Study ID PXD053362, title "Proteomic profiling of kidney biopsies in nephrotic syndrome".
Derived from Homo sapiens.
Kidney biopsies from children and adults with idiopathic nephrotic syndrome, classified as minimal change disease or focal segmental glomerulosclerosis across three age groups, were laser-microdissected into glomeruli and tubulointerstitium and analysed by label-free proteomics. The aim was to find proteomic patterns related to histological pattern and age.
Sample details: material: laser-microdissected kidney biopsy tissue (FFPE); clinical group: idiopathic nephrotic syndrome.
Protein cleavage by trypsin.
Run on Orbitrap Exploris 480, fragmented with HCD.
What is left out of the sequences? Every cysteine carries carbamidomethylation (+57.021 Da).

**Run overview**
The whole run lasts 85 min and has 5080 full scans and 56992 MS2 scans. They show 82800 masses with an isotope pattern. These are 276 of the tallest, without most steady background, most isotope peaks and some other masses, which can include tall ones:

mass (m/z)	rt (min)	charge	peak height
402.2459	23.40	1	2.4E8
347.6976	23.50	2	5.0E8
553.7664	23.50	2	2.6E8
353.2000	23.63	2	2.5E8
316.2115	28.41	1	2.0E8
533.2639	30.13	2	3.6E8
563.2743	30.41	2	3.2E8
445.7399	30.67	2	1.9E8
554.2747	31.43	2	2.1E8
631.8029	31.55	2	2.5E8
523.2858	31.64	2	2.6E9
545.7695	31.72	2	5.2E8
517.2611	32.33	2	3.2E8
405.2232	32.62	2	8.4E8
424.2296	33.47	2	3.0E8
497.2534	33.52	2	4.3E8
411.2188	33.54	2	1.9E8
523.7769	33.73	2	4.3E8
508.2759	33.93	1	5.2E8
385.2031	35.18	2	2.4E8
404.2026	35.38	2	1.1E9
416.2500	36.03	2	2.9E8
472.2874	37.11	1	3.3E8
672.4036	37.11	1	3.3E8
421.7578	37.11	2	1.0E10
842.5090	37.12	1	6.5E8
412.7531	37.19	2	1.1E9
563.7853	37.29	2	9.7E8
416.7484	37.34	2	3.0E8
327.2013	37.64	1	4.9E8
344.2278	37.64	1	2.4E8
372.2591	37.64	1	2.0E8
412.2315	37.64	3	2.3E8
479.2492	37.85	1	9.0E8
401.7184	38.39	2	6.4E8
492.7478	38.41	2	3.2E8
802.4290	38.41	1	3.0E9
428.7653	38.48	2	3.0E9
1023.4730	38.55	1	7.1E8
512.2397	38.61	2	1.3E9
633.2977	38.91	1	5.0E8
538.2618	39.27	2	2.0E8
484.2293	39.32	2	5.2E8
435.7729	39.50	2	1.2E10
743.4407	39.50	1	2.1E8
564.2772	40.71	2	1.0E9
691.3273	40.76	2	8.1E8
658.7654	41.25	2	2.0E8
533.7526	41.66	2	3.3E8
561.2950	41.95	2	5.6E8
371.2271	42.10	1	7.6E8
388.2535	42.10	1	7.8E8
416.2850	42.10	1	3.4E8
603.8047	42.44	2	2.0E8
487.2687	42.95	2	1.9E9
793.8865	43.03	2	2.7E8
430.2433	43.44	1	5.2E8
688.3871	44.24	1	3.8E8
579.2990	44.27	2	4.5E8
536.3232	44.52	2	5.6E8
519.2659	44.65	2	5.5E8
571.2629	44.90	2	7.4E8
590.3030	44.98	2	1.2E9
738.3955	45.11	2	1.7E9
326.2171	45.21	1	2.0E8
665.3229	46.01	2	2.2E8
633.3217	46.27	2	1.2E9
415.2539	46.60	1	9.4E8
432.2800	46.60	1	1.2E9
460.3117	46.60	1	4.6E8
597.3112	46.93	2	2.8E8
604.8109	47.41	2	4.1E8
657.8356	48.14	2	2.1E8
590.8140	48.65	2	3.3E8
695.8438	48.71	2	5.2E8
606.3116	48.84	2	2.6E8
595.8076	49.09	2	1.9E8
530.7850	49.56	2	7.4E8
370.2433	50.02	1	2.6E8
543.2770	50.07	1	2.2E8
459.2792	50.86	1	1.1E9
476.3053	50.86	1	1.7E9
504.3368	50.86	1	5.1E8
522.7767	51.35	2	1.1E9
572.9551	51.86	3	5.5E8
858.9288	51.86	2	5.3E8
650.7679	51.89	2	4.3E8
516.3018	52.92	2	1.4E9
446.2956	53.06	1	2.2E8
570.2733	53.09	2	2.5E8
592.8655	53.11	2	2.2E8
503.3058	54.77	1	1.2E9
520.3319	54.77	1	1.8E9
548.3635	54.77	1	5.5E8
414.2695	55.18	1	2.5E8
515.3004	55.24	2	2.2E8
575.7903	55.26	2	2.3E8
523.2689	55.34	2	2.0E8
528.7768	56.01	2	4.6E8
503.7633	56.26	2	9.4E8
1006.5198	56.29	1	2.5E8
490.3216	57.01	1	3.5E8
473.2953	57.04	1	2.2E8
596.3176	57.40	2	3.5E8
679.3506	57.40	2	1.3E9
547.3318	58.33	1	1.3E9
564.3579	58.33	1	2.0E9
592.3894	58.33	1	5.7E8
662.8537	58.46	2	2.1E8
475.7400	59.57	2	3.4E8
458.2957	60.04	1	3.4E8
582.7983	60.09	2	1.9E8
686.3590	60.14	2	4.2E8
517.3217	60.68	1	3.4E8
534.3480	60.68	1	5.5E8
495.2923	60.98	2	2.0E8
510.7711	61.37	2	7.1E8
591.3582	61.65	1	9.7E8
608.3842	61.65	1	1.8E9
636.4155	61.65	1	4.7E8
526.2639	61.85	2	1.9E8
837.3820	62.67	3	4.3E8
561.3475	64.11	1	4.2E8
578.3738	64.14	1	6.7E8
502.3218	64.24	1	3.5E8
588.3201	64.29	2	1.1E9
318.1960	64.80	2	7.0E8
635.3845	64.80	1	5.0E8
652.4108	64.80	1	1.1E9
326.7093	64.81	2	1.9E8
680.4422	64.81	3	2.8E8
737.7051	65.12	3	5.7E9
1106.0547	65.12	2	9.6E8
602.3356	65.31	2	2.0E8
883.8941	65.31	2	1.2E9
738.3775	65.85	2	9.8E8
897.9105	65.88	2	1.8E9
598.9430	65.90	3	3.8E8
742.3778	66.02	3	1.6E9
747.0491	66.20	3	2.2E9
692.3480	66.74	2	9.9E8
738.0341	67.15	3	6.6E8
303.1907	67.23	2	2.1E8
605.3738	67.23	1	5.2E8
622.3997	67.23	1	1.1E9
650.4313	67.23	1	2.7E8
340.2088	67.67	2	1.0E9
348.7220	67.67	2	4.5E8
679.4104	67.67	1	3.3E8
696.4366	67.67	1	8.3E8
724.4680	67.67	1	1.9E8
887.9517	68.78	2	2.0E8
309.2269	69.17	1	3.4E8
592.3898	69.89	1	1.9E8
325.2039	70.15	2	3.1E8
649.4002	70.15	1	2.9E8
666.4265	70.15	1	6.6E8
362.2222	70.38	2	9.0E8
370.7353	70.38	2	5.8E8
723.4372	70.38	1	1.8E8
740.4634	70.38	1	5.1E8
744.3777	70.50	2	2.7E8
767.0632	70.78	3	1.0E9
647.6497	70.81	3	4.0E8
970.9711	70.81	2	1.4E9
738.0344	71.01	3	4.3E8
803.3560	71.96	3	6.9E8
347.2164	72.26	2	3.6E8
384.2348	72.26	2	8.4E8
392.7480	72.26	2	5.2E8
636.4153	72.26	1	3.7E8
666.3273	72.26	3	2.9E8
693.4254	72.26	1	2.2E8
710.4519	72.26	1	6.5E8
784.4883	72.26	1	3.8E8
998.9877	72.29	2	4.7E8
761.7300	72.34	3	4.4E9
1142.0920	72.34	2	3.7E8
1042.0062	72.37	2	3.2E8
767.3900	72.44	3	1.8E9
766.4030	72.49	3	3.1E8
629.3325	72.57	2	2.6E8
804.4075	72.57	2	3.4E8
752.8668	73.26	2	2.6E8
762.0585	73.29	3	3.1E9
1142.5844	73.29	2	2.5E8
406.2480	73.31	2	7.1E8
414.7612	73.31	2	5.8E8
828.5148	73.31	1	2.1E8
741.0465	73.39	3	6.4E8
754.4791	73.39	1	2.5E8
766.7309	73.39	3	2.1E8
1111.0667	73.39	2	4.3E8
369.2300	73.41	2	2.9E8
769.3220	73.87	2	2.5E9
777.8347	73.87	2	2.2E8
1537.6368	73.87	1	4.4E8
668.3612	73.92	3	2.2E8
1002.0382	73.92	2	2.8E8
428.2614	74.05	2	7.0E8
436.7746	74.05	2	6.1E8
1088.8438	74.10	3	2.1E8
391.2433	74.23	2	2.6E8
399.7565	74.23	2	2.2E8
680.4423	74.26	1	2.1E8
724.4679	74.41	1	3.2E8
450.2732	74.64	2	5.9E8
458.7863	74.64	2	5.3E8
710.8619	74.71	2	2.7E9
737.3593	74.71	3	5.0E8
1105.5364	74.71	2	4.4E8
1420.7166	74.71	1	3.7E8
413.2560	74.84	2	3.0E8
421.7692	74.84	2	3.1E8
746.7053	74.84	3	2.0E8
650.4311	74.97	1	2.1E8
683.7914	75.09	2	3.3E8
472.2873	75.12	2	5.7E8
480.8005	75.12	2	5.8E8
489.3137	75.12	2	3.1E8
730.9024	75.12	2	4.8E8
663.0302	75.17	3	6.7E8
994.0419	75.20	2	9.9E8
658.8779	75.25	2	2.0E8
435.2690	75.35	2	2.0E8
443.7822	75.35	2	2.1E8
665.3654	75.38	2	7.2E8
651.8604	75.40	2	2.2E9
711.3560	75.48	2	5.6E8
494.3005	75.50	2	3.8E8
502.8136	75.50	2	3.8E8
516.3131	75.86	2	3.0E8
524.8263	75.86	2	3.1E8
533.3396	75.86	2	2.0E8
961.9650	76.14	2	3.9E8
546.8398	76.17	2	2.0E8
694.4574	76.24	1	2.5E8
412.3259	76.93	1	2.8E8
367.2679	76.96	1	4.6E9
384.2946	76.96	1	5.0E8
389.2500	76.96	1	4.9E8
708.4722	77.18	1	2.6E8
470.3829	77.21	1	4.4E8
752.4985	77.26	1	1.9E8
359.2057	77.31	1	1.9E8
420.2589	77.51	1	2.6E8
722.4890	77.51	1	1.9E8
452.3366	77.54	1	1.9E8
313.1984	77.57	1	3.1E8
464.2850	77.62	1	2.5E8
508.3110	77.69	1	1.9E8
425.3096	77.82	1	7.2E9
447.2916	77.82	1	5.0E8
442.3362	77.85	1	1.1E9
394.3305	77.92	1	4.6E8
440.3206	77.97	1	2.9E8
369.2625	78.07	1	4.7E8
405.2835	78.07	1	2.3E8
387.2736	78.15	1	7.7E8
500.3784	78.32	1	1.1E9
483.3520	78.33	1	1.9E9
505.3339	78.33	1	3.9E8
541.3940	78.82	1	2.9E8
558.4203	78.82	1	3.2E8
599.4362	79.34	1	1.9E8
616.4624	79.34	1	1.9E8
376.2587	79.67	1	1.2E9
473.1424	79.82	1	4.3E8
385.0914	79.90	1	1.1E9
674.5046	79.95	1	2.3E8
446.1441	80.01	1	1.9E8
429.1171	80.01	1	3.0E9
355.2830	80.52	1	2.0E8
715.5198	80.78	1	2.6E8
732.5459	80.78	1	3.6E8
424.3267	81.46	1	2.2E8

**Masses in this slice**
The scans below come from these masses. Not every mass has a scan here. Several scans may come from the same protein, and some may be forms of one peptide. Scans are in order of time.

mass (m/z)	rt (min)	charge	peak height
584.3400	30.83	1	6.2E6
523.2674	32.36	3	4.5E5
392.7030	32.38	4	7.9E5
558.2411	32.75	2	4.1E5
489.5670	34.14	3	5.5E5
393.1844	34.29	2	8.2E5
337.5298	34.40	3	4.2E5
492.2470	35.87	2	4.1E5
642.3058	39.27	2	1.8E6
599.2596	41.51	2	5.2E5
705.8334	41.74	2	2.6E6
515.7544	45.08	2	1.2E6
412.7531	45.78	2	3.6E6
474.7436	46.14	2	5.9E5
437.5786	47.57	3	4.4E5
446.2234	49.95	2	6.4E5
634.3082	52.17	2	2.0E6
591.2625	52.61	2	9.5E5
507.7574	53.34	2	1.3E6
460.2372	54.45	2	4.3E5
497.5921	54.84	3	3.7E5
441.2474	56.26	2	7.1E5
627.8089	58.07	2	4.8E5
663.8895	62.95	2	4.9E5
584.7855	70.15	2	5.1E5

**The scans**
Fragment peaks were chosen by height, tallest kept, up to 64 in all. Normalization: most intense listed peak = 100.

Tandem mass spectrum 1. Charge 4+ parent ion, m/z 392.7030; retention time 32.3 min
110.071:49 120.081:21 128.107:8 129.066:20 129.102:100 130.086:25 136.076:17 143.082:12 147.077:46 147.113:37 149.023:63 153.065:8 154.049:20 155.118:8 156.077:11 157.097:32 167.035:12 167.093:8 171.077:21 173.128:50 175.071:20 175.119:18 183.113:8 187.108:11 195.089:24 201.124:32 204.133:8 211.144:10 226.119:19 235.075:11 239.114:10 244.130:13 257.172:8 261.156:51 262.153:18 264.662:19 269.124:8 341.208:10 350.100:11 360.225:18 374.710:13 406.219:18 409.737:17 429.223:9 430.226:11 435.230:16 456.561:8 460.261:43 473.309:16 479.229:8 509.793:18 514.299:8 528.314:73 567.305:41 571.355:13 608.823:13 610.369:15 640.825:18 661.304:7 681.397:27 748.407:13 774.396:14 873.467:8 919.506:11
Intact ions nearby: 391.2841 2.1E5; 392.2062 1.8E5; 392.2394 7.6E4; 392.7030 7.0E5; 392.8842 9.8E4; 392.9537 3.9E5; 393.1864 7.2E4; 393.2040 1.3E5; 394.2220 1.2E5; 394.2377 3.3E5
Proposed sequence: LSSM(+15.99)DVTHAHLVNK - near certain
Fragment ions: 129.10 -> y1-H2O | 261.16 -> y2 | 173.13 -> a2 | 110.07 -> imm H | 460.26 -> y8++ | 567.31 -> y10++ | 147.11 -> y1 | 201.12 -> b2 | 681.40 -> y6 | 130.09 -> y1-NH3 | 360.23 -> y3 | 640.83 -> y11++ | 509.79 -> y9++ | 409.74 -> y7++ | 473.31 -> y4 | 610.37 -> y5 | 244.13 -> y2-NH3 | 608.82 -> y11-CH4SO++ | 350.10 -> int. SM(+15.99)D | 919.51 -> y8 | 341.21 -> y6++ | 183.11 -> b2-H2O | 456.56 -> y12+++

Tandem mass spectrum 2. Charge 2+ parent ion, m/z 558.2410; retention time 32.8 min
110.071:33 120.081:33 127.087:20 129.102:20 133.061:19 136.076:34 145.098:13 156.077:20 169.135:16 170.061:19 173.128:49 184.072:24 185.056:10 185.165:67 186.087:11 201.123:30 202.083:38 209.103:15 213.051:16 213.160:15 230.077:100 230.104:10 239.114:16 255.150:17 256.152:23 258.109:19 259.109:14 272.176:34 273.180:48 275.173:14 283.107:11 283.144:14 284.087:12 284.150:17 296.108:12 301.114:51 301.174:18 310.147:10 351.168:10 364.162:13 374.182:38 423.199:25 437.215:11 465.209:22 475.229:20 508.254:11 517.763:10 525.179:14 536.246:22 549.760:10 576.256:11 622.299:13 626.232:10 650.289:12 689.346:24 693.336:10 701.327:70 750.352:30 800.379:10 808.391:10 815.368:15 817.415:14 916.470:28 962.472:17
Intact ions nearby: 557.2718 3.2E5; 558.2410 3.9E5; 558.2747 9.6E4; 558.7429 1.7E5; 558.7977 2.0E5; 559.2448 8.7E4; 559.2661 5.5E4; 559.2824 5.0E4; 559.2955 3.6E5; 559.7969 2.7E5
Proposed sequence: NDANPETHAF - near certain
Fragment ions: 230.08 -> b2 | 701.33 -> y6 | 301.11 -> b3 | 374.18 -> y3 | 202.08 -> a2 | 120.08 -> imm F | 110.07 -> imm H | 465.21 -> int. PETH | 536.25 -> int. PETHA | 475.23 -> y4 | 213.05 -> b2-NH3 | 815.37 -> y7 | 284.09 -> b3-NH3 | 283.11 -> b3-H2O | 351.17 -> y6++

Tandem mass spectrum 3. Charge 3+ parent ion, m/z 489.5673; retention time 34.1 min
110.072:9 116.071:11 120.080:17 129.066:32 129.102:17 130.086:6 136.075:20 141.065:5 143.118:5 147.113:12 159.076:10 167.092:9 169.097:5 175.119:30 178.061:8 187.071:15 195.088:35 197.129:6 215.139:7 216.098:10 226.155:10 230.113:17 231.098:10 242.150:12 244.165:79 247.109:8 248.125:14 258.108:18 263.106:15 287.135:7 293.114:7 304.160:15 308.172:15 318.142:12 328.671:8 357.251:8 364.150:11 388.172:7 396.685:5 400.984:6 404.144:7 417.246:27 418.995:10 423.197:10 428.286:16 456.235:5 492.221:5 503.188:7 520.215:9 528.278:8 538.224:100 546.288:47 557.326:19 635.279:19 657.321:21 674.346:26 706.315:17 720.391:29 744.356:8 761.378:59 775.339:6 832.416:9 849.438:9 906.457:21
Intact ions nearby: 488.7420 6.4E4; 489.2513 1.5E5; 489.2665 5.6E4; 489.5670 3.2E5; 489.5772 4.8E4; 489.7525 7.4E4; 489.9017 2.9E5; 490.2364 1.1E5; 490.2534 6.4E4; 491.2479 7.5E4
Proposed sequence: GHLDDPASQEIER - near certain
Fragment ions: 538.22 -> b5 | 761.38 -> y6 | 546.29 -> y4 | 195.09 -> b2 | 175.12 -> y1 | 417.25 -> y3 | 674.35 -> y5 | 657.32 -> y5-NH3 | 635.28 -> b6 | 258.11 -> int. QE | 230.11 -> int. QE-CO | 706.32 -> b7 | 308.17 -> b3 | 304.16 -> y2 | 318.14 -> b6++ | 216.10 -> int. SQ | 423.20 -> b4 | 159.08 -> int. AS | 110.07 -> imm H | 832.42 -> y7 | 167.09 -> a2 | 520.22 -> b5-H2O | 328.67 -> y5-H2O++ | 744.36 -> y6-NH3 | 528.28 -> y4-H2O | 388.17 -> b8-H2O++ | 287.14 -> y2-NH3 | 775.34 -> b8-H2O | 456.24 -> y8-H2O++ | 141.07 -> int. AS-H2O | 169.10 -> int. PA

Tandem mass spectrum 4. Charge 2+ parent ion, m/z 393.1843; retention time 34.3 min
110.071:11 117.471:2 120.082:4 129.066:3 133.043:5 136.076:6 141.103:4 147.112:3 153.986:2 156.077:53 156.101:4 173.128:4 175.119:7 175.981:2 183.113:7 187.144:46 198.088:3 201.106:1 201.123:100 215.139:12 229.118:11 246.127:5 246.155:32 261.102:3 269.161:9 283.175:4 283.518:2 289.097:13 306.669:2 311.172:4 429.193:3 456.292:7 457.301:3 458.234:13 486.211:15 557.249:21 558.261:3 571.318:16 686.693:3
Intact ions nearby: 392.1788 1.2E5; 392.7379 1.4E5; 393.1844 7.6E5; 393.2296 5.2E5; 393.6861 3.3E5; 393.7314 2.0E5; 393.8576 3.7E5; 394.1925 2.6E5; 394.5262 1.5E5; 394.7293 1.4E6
Proposed sequence: DLAGCIH - near certain
Fragment ions: 201.12 -> a2 | 156.08 -> y1 | 557.25 -> y5 | 486.21 -> y4 | 289.10 -> int. AGC | 229.12 -> b2 | 110.07 -> imm H | 269.16 -> y2 | 133.04 -> imm C(cam) | 429.19 -> y3 | 129.07 -> int. AG

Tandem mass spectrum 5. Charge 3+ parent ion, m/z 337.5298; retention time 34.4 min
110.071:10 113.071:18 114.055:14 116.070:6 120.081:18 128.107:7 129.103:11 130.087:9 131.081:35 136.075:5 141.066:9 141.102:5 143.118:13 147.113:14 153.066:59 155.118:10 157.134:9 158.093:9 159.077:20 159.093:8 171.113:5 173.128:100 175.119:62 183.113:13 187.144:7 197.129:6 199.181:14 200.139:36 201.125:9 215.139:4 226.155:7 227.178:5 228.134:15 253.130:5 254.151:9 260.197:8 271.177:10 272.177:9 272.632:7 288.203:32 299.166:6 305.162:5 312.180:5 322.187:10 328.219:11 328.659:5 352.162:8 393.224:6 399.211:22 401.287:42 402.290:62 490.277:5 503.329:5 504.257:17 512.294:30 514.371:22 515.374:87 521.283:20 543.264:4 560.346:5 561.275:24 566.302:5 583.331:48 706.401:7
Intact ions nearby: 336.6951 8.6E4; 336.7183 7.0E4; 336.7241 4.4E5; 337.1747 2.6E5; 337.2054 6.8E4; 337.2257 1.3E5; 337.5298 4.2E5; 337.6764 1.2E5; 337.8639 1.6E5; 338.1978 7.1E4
Proposed sequence: SINLALSHR - near certain
Fragment ions: 173.13 -> a2 | 175.12 -> y1 | 583.33 -> y5 | 512.29 -> y4 | 399.21 -> y3 | 183.11 -> b2-H2O | 110.07 -> imm H | 201.13 -> b2 | 158.09 -> y1-NH3 | 566.30 -> y5-NH3 | 312.18 -> y2

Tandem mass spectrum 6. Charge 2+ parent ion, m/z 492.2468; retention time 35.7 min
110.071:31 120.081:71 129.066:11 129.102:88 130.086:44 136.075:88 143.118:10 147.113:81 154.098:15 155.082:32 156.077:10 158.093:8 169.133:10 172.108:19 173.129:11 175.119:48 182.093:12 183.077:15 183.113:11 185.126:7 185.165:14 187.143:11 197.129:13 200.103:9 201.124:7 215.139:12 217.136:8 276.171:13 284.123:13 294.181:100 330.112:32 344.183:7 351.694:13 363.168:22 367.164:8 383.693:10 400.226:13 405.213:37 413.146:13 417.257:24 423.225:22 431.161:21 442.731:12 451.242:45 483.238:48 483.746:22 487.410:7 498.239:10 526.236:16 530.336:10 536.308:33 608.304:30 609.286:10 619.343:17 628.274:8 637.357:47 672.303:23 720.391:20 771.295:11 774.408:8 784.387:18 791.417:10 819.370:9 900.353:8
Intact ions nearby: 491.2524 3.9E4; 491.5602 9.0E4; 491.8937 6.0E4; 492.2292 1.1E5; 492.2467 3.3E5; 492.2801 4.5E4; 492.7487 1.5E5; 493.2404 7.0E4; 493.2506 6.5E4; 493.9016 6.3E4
Proposed sequence: QAM(+15.99)TLEFK - near certain
Fragment ions: 294.18 -> y2 | 129.10 -> y1-H2O | 147.11 -> y1 | 120.08 -> imm F | 483.24 -> prec-H2O++ | 637.36 -> y5 | 130.09 -> y1-NH3 | 405.21 -> y3-H2O | 536.31 -> y4 | 330.11 -> b3-NH3 | 672.30 -> b6-H2O | 423.23 -> y3 | 431.16 -> b4-NH3 | 720.39 -> y6-CH4SO | 172.11 -> a2 | 784.39 -> y6 | 619.34 -> y5-H2O | 183.08 -> b2-NH3 | 276.17 -> y2-H2O | 197.13 -> int. TL-H2O | 182.09 -> b2-H2O | 215.14 -> int. TL | 187.14 -> int. TL-CO | 383.69 -> y6-H2O++ | 819.37 -> b7-H2O | 200.10 -> b2 | 344.18 -> int. TLE

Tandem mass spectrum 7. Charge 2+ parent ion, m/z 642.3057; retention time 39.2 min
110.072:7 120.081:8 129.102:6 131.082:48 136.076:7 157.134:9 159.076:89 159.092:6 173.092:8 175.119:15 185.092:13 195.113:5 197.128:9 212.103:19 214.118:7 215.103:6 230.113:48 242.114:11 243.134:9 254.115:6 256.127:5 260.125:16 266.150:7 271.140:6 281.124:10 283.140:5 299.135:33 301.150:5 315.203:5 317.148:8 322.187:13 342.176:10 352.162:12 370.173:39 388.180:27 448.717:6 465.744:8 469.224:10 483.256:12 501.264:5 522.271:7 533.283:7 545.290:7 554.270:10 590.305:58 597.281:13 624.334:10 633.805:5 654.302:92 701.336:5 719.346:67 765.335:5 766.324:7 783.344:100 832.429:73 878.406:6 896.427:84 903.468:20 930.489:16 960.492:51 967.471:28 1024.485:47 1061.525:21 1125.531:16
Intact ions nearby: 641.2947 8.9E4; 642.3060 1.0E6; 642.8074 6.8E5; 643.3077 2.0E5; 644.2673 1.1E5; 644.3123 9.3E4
Proposed sequence: SATGALEGQM(+15.99)FR - near certain
Fragment ions: 783.34 -> y6 | 654.30 -> y5 | 159.08 -> b2 | 896.43 -> y7 | 832.43 -> y7-CH4SO | 719.35 -> y6-CH4SO | 590.31 -> y5-CH4SO | 960.49 -> y9-CH4SO | 131.08 -> a2 | 230.11 -> int. ATG | 1024.49 -> y9 | 370.17 -> b5-H2O | 299.14 -> b4-H2O | 967.47 -> y8 | 388.18 -> b5 | 903.47 -> y8-CH4SO | 212.10 -> int. ATG-H2O | 260.13 -> b3 | 1125.53 -> y10 | 175.12 -> y1 | 322.19 -> y2 | 597.28 -> y4 | 483.26 -> b6-H2O | 242.11 -> b3-H2O | 554.27 -> y10-H2O++ | 469.22 -> y3 | 243.13 -> int. LE | 317.15 -> b4 | 120.08 -> imm F | 173.09 -> int. AT | 766.32 -> y6-NH3 | 533.28 -> y4-CH4SO | 448.72 -> y7++ | 878.41 -> y7-H2O | 765.34 -> y6-H2O | 301.15 -> int. ATGA | 501.26 -> b6

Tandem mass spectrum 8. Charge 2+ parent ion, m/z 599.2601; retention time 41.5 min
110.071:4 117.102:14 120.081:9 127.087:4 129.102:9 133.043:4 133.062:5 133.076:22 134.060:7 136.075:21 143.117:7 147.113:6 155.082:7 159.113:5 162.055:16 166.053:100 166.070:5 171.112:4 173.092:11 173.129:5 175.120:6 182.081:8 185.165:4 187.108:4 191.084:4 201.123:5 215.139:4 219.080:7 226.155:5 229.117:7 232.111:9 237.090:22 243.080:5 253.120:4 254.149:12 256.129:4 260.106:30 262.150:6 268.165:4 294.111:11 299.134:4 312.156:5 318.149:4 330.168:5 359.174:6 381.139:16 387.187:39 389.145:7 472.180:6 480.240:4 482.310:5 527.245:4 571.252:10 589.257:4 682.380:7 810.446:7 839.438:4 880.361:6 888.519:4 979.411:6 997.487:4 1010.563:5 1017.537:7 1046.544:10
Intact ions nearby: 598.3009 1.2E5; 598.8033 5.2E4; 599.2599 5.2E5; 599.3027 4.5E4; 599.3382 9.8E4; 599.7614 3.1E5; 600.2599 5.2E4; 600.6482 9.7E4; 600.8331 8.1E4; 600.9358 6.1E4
Proposed sequence: VCVETVESGAM(+15.99) - near certain
Fragment ions: 166.05 -> y1 | 260.11 -> b2 | 237.09 -> y2 | 381.14 -> y4 | 173.09 -> y2-CH4SO | 294.11 -> y3 | 571.25 -> b5-H2O | 232.11 -> a2 | 219.08 -> y2-H2O | 389.15 -> int. CVE | 359.17 -> b3 | 312.16 -> int. VET-H2O | 330.17 -> int. VET | 133.04 -> imm C(cam) | 589.26 -> b5

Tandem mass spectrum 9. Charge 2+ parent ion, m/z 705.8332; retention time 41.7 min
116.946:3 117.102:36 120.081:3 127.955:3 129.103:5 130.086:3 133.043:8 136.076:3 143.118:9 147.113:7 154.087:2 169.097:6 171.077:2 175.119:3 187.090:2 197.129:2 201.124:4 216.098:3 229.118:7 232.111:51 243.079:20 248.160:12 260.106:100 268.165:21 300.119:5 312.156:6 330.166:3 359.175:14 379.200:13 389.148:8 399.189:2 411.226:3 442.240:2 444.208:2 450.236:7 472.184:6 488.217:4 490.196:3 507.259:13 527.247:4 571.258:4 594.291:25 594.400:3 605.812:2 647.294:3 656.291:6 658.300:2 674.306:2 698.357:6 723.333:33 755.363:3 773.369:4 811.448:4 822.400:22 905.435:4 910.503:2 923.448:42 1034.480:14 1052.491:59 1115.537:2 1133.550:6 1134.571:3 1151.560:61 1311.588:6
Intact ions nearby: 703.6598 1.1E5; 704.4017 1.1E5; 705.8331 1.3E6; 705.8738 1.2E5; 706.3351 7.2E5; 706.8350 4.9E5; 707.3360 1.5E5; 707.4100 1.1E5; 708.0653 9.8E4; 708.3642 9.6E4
Compared with scan 8, the neutral mass is about 213.15 Da heavier. The peaks in common include scan 8's b2 and b3. Moved by the same mass: that scan's y1 to 379.20 (y3 here), y2 to 450.24 (y4 here), y3 to 507.26 (y5 here), y4 to 594.29 (y6 here).
Proposed sequence: VCVETVESGAMTK - near certain
Fragment ions: 260.11 -> b2 | 1151.56 -> y11 | 1052.49 -> y10 | 232.11 -> a2 | 923.45 -> y9 | 723.33 -> y7 | 594.29 -> y6 | 822.40 -> y8 | 359.18 -> b3 | 1034.48 -> y10-H2O | 379.20 -> y3 | 507.26 -> y5 | 248.16 -> y2 | 133.04 -> imm C(cam) | 389.15 -> int. CVE | 229.12 -> int. VE | 147.11 -> y1 | 450.24 -> y4 | 1133.55 -> y11-H2O | 312.16 -> int. VET-H2O | 1311.59 -> y12 | 129.10 -> y1-H2O | 571.26 -> b5-H2O | 488.22 -> b4 | 201.12 -> int. TV | 905.44 -> y9-H2O | 490.20 -> int. CVET | 330.17 -> int. VET | 130.09 -> y1-NH3 | 647.29 -> y12-H2O++ | 216.10 -> int. SGA

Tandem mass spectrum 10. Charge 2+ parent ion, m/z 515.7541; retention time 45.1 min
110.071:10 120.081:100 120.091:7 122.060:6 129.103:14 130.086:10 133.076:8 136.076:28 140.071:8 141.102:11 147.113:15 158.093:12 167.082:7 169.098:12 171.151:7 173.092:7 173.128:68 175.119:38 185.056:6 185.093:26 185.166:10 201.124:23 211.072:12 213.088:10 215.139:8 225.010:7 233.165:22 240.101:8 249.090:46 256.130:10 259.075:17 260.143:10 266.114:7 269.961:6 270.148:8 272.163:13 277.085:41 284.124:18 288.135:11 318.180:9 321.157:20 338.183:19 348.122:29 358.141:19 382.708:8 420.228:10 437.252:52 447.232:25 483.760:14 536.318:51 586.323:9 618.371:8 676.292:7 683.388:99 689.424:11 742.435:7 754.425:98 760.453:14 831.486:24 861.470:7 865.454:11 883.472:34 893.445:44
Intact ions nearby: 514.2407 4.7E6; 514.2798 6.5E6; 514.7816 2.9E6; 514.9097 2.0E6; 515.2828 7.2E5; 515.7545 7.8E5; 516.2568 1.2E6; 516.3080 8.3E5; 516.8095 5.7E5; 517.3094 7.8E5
Proposed sequence: M(+15.99)EAFVVYR - near certain
Fragment ions: 120.08 -> imm F | 683.39 -> y5 | 754.43 -> y6 | 437.25 -> y3 | 536.32 -> y4 | 249.09 -> a2 | 277.09 -> b2 | 175.12 -> y1 | 883.47 -> y7 | 348.12 -> b3 | 136.08 -> imm Y | 321.16 -> y2-NH3 | 338.18 -> y2 | 284.12 -> b3-CH4SO | 259.08 -> b2-H2O | 483.76 -> prec-CH4SO++ | 158.09 -> y1-NH3 | 865.45 -> y7-H2O | 420.23 -> y3-NH3 | 213.09 -> b2-CH4SO | 318.18 -> int. AFV

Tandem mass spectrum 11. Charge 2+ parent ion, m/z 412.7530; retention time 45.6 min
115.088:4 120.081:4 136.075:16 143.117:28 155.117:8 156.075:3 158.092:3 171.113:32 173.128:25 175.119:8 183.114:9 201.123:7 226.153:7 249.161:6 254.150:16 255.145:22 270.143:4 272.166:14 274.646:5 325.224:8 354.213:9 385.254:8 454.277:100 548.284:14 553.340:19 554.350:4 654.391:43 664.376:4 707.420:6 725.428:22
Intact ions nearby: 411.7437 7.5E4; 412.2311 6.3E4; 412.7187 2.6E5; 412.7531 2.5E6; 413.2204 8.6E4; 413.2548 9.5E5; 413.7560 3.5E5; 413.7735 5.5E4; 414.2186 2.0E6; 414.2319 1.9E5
Proposed sequence: VATVS(-18.01)LPR - very likely
Fragment ions: 454.28 -> y4 | 654.39 -> y6 | 171.11 -> b2 | 143.12 -> a2 | 173.13 -> int. TV-CO | 725.43 -> y7 | 255.15 -> y2-NH3 | 553.34 -> b6 | 254.15 -> b3-H2O | 183.11 -> int. S(-18.01)L | 354.21 -> y7-H2O++ | 385.25 -> y3 | 155.12 -> int. S(-18.01)L-CO | 175.12 -> y1 | 201.12 -> int. TV | 707.42 -> y7-H2O | 270.14 -> int. TVS(-18.01) | 158.09 -> y1-NH3

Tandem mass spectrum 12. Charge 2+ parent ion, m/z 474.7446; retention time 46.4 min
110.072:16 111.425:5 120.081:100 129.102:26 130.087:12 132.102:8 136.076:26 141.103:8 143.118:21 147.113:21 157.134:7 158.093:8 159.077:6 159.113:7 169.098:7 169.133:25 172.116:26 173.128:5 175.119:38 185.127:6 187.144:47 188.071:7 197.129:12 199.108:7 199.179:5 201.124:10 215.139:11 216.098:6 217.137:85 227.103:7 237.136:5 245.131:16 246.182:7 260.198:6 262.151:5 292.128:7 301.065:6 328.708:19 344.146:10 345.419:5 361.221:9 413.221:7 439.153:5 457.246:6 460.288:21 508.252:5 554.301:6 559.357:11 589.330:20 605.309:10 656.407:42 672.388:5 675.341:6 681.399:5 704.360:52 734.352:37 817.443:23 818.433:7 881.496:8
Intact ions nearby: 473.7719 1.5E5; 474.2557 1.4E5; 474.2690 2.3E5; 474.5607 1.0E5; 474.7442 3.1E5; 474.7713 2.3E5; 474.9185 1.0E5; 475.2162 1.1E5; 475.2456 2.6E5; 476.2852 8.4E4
Proposed sequence: MLDDIVSR - near certain
Fragment ions: 217.14 -> a2 | 704.36 -> y6 | 175.12 -> y1 | 817.44 -> y7 | 589.33 -> y5 | 245.13 -> b2 | 344.15 -> int. LDD | 361.22 -> y3 | 158.09 -> y1-NH3 | 262.15 -> y2

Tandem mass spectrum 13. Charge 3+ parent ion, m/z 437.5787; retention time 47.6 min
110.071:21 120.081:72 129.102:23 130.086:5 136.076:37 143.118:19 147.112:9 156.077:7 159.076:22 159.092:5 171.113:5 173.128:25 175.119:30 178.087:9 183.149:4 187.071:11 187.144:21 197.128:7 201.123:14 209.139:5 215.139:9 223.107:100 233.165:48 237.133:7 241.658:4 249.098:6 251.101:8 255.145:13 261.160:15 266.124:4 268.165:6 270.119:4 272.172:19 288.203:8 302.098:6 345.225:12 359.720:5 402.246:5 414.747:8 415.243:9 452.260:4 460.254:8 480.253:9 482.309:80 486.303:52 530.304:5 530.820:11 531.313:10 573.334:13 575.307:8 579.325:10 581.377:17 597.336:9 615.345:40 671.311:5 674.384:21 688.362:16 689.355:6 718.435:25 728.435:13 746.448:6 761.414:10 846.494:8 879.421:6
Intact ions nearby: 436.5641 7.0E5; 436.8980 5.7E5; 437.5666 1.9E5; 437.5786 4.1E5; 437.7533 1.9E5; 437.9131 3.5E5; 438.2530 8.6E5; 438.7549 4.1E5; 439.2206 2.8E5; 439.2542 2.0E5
Proposed sequence: SYTLQHVPIPR - near certain
Fragment ions: 223.11 -> a2 | 482.31 -> y4 | 136.08 -> imm Y | 175.12 -> y1 | 718.44 -> y6 | 110.07 -> imm H | 272.17 -> y2 | 581.38 -> y5 | 255.15 -> y2-NH3 | 530.82 -> y9++ | 480.25 -> int. TLQH | 251.10 -> b2 | 846.49 -> y7 | 359.72 -> y6++ | 241.66 -> y4++

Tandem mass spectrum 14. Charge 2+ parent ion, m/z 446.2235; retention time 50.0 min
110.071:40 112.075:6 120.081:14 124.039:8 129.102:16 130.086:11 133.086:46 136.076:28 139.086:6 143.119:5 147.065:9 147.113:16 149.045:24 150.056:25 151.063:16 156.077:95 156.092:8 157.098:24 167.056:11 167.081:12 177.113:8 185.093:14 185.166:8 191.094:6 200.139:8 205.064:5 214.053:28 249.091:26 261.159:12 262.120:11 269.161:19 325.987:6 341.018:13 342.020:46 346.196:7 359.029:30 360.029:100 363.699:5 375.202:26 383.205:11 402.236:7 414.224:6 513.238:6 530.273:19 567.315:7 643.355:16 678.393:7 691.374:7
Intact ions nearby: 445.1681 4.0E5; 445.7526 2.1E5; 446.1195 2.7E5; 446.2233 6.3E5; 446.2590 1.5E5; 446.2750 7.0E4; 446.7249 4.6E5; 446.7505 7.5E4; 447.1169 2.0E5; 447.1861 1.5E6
Proposed sequence: TM(+15.99)LFNIH - near certain
Fragment ions: 156.08 -> y1 | 110.07 -> imm H | 375.20 -> int. LFN | 249.09 -> b2 | 269.16 -> y2 | 530.27 -> y4 | 643.36 -> y5 | 120.08 -> imm F | 185.09 -> b2-CH4SO | 383.21 -> y3 | 414.22 -> prec-CH4SO++

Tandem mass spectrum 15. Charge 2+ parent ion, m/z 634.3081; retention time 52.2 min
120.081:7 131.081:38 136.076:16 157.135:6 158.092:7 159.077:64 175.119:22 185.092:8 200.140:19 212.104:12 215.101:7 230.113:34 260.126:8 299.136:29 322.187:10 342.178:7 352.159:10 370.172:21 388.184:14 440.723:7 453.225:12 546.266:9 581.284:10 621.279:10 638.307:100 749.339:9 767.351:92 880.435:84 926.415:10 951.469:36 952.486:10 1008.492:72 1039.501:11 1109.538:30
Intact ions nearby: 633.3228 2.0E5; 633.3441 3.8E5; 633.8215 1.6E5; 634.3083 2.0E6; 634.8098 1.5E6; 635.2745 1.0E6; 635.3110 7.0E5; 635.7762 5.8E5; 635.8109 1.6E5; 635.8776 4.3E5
Against scan 7, the neutral mass is about 16.00 Da lighter. The peaks in common include that scan's b2, b3, b5, y1 and y2. Moved by the same mass: that scan's y3 to 453.23, y4 to 581.28, y5 to 638.31, y6 to 767.35, y7 to 880.44.
Proposed sequence: SATGALEGQMFR - near certain
Fragment ions: 638.31 -> y5 | 767.35 -> y6 | 880.44 -> y7 | 1008.49 -> y9 | 159.08 -> b2 | 131.08 -> a2 | 951.47 -> y8 | 230.11 -> int. ATG | 1109.54 -> y10 | 299.14 -> b4-H2O | 175.12 -> y1 | 370.17 -> b5-H2O | 388.18 -> b5 | 453.23 -> y3 | 212.10 -> int. ATG-H2O | 621.28 -> y5-NH3 | 581.28 -> y4 | 322.19 -> y2 | 749.34 -> y6-H2O | 546.27 -> y10-H2O++ | 260.13 -> b3 | 158.09 -> y1-NH3 | 440.72 -> y7++ | 120.08 -> imm F

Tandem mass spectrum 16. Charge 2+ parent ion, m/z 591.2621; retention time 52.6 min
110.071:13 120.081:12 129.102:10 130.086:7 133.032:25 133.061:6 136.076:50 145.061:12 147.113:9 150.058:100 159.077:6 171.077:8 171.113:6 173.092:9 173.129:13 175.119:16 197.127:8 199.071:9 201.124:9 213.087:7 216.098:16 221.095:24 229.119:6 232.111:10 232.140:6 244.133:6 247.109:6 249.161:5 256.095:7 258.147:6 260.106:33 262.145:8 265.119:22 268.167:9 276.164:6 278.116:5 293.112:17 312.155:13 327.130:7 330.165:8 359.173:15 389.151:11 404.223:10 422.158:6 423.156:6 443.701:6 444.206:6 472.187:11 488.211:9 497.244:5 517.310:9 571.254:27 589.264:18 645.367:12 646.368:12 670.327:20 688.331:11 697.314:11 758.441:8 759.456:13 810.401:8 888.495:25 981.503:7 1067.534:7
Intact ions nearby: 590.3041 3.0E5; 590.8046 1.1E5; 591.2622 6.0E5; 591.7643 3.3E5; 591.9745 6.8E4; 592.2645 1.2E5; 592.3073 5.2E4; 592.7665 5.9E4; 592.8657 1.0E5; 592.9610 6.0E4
Compared with scan 8, the neutral mass is about 16.00 Da lighter. Shared peaks include that scan's b2, b3 and b5. Moved by the same mass: that scan's y1 to 150.06, y2 to 221.10, y3 to 278.12.
Proposed sequence: VCVETVESGAM - near certain
Fragment ions: 150.06 -> y1 | 260.11 -> b2 | 571.25 -> b5-H2O | 221.10 -> y2 | 670.33 -> b6-H2O | 589.26 -> b5 | 216.10 -> int. SGA | 359.17 -> b3 | 312.16 -> int. VET-H2O | 389.15 -> int. CVE | 688.33 -> b6 | 232.11 -> a2 | 488.21 -> b4 | 330.17 -> int. VET | 278.12 -> y3

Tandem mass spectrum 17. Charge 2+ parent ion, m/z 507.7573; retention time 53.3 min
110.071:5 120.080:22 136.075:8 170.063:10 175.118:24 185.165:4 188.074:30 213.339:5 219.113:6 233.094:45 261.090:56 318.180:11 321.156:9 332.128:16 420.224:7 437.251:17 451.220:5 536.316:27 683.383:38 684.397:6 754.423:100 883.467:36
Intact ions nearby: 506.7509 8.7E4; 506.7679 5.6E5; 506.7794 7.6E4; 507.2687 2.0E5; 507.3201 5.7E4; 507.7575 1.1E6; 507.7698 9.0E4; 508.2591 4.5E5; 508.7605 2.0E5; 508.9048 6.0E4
Compared with scan 10, this peptide measures about 15.99 Da lighter. Recurring here: scan 10's y1, y3, y4, y5, y6 and y7. Moved by the same mass: that scan's b2 to 261.09, b3 to 332.13.
Proposed sequence: MEAFVVYR - near certain
Fragment ions: 754.42 -> y6 | 261.09 -> b2 | 233.09 -> a2 | 683.38 -> y5 | 883.47 -> y7 | 536.32 -> y4 | 175.12 -> y1 | 120.08 -> imm F | 437.25 -> y3 | 332.13 -> b3 | 318.18 -> int. AFV | 321.16 -> y2-NH3 | 136.08 -> imm Y | 420.22 -> y3-NH3 | 219.11 -> int. AF

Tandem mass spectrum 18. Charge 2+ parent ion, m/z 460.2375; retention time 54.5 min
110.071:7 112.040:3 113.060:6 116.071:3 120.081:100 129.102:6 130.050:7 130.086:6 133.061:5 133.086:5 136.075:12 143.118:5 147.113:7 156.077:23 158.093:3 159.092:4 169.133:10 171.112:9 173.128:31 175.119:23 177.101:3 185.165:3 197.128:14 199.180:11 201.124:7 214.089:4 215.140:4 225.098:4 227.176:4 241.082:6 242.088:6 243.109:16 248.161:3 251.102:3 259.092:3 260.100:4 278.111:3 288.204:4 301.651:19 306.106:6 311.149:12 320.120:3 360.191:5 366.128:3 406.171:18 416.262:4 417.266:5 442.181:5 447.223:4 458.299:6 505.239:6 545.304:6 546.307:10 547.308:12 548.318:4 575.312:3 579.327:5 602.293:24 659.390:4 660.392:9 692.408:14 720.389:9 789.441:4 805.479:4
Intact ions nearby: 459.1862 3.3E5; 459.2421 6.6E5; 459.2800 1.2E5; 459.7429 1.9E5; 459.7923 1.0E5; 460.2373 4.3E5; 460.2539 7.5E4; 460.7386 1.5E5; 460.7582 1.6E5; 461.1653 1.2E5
Proposed sequence: LGFPVYSH - near certain
Fragment ions: 120.08 -> imm F | 602.29 -> y5 | 156.08 -> y1 | 301.65 -> y5++ | 406.17 -> y3 | 243.11 -> y2 | 197.13 -> int. PV | 136.08 -> imm Y | 169.13 -> int. PV-CO | 171.11 -> b2 | 110.07 -> imm H | 505.24 -> y4 | 360.19 -> int. PVY | 143.12 -> a2 | 447.22 -> int. PVYS | 225.10 -> y2-H2O | 251.10 -> int. YS

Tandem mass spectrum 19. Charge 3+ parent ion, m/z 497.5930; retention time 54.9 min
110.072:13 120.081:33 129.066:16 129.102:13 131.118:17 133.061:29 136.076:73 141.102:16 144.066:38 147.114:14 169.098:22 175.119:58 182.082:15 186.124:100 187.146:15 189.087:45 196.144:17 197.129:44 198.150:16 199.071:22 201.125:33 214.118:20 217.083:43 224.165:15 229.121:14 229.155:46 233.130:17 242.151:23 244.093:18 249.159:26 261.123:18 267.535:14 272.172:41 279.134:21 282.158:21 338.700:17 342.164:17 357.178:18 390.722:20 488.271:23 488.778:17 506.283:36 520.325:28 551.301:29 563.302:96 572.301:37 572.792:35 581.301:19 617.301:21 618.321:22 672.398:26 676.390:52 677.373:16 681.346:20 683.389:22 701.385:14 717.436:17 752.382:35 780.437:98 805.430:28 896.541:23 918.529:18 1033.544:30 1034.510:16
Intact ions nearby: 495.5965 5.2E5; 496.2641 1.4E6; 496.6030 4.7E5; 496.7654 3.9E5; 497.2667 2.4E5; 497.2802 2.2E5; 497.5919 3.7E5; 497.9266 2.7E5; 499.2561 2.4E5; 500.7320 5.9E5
Proposed sequence: DTLQDLELGPHPR - near certain
Fragment ions: 563.30 -> y5 | 175.12 -> y1 | 676.39 -> y6 | 189.09 -> a2 | 217.08 -> b2 | 272.17 -> y2 | 572.30 -> y10-H2O++ | 506.28 -> y4 | 572.79 -> y10-NH3++ | 1033.54 -> y9 | 805.43 -> y7 | 488.27 -> y4-H2O | 199.07 -> b2-H2O | 282.16 -> y5++ | 581.30 -> y10++ | 357.18 -> int. LQD | 918.53 -> y8 | 338.70 -> y6++ | 110.07 -> imm H

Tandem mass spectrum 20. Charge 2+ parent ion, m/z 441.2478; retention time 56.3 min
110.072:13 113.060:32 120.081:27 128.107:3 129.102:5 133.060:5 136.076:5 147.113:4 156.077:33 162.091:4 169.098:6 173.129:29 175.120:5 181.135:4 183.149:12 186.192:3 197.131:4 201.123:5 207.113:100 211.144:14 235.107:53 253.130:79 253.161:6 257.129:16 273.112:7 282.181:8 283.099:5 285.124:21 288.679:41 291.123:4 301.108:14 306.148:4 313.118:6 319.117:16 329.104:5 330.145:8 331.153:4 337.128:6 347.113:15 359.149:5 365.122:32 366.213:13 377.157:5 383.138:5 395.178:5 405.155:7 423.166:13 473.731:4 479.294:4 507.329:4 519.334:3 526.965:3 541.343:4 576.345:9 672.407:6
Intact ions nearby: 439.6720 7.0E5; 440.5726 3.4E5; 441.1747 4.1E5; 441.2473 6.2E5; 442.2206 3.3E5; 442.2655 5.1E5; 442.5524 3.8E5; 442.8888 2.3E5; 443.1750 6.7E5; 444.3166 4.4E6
Proposed sequence: SFAPILPH - near certain
Fragment ions: 207.11 -> a2 | 253.13 -> y2 | 235.11 -> b2 | 288.68 -> y5++ | 156.08 -> y1 | 120.08 -> imm F | 211.14 -> int. PI | 366.21 -> y3 | 110.07 -> imm H | 183.15 -> int. PI-CO | 576.35 -> y5 | 282.18 -> int. API | 169.10 -> int. AP | 479.29 -> y4 | 306.15 -> b3

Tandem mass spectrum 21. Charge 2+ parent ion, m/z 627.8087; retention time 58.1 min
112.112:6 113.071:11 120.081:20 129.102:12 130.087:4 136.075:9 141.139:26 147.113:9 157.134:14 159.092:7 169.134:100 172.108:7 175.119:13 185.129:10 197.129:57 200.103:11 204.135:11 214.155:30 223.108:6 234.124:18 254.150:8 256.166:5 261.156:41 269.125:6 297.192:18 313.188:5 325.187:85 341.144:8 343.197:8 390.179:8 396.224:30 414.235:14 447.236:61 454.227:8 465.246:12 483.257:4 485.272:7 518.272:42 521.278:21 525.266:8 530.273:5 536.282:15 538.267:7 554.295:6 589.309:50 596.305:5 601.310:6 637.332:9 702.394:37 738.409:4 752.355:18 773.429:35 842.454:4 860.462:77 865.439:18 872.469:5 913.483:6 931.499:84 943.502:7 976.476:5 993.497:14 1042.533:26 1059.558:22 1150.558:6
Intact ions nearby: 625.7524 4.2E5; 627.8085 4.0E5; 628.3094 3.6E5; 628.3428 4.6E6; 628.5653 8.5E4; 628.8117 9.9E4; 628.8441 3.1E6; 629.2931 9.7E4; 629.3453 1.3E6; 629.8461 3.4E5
Proposed sequence: NFQIDVYEAR - very likely
Fragment ions: 120.08 -> imm F | 752.36 -> y6 | 865.44 -> y7 | 234.12 -> a2 | 993.50 -> y8 | 175.12 -> y1 | 637.33 -> y5 | 136.08 -> imm Y | 390.18 -> b3 | 538.27 -> y4 | 976.48 -> y8-NH3

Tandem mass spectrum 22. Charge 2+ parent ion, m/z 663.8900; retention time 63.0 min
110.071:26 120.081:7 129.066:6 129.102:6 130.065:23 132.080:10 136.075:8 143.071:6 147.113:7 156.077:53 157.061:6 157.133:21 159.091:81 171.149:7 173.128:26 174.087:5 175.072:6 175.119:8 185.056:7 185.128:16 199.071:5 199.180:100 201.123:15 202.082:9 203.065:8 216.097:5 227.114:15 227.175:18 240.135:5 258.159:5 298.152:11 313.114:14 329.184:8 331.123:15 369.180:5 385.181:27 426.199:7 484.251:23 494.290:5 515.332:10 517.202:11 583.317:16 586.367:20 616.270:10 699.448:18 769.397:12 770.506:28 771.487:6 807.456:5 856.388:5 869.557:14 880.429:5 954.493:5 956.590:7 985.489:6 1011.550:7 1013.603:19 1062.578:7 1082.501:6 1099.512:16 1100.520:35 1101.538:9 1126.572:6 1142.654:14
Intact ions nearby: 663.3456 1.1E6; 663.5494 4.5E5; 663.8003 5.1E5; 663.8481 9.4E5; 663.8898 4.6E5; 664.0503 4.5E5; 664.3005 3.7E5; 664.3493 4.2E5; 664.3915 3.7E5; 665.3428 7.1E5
Proposed sequence: ALEGSVAIAGAVIR - near certain
Fragment ions: 157.13 -> a2 | 586.37 -> y6 | 1013.60 -> y11 | 699.45 -> y7 | 185.13 -> b2 | 1142.65 -> y12 | 869.56 -> y9 | 515.33 -> y5 | 175.12 -> y1 | 956.59 -> y10

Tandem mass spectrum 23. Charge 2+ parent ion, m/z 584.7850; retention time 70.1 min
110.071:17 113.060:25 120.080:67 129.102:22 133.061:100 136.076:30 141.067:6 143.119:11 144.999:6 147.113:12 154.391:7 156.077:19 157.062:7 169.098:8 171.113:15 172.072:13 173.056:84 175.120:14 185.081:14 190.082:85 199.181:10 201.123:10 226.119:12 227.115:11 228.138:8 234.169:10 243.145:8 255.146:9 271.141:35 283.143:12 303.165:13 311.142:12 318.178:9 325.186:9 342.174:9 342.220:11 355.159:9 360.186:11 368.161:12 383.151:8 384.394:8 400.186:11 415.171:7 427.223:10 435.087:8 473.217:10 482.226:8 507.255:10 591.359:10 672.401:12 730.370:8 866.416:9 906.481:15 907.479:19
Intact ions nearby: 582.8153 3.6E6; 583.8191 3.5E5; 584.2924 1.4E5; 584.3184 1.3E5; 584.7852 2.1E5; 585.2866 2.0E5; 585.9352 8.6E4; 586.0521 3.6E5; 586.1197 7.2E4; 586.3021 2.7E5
Proposed sequence: VGNVEYFGLGN - near certain
Fragment ions: 133.06 -> y1 | 190.08 -> y2 | 173.06 -> y2-NH3 | 120.08 -> imm F | 271.14 -> b3 | 136.08 -> imm Y | 129.10 -> a2 | 171.11 -> int. GL | 172.07 -> y2-H2O | 303.17 -> y3 | 368.16 -> int. YFG | 143.12 -> int. GL-CO | 360.19 -> y4 | 507.26 -> y5 | 318.18 -> int. FGL | 342.17 -> y4-H2O | 482.23 -> b5-NH3 | 243.15 -> a3

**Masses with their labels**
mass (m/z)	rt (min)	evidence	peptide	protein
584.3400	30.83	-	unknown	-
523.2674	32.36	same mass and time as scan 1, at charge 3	LSSM(+15.99)DVTHAHLVNK	GLYAT
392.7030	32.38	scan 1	LSSM(+15.99)DVTHAHLVNK	GLYAT
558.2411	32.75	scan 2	NDANPETHAF	ACO2
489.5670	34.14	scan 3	GHLDDPASQEIER	ACO2
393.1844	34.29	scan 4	DLAGCIH	IDH2
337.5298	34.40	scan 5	SINLALSHR	KMO
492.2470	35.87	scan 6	QAM(+15.99)TLEFK	SHMT1
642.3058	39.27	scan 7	SATGALEGQM(+15.99)FR	CTSL (or a close relative)
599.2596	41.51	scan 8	VCVETVESGAM(+15.99)	IDH2
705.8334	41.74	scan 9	VCVETVESGAMTK	IDH2
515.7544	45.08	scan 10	M(+15.99)EAFVVYR	PTGR1
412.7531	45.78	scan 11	VATVS(-18.01)LPR	Trypsin (P00761) of Sus scrofa, a contaminant
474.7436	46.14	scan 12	MLDDIVSR	KHSRP
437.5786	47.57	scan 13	SYTLQHVPIPR	GLYAT
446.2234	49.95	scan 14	TM(+15.99)LFNIH	GK (or a close relative)
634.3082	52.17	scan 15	SATGALEGQMFR	CTSL (or a close relative)
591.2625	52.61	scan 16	VCVETVESGAM	IDH2
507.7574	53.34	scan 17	MEAFVVYR	PTGR1
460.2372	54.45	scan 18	LGFPVYSH	GLYAT
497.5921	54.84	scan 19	DTLQDLELGPHPR	SLC22A13
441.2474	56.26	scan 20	SFAPILPH	IARS2
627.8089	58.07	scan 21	NFQIDVYEAR	KMO
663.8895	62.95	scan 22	ALEGSVAIAGAVIR	GK (or a close relative)
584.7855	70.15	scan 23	VGNVEYFGLGN	ATP1B1

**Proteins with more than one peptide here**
- Scans 1, 13 and 18: 3 peptides of Glycine N-acyltransferase (GLYAT, Q6IB77). These scans cover residues 170-183, 257-264 and 276-286 of its 296 residues.
- Scans 2 and 3: 2 peptides of Aconitate hydratase, mitochondrial (ACO2, Q99798). These scans cover residues 72-84 and 480-489 of its 780 residues.
- Scans 4, 8, 9 and 16: 3 peptides of Isocitrate dehydrogenase [NADP], mitochondrial (IDH2, P48735). These scans cover residues 401-420 of its 452 residues.
- Scans 5 and 21: 2 peptides of Kynurenine 3-monooxygenase (KMO, O15229). These scans cover residues 31-40 and 53-61 of its 486 residues.
- Scans 14 and 22: 2 peptides of Glycerol kinase (GK, P32189). These scans cover residues 205-211 and 323-336 of its 559 residues. Each could also come from a close relative.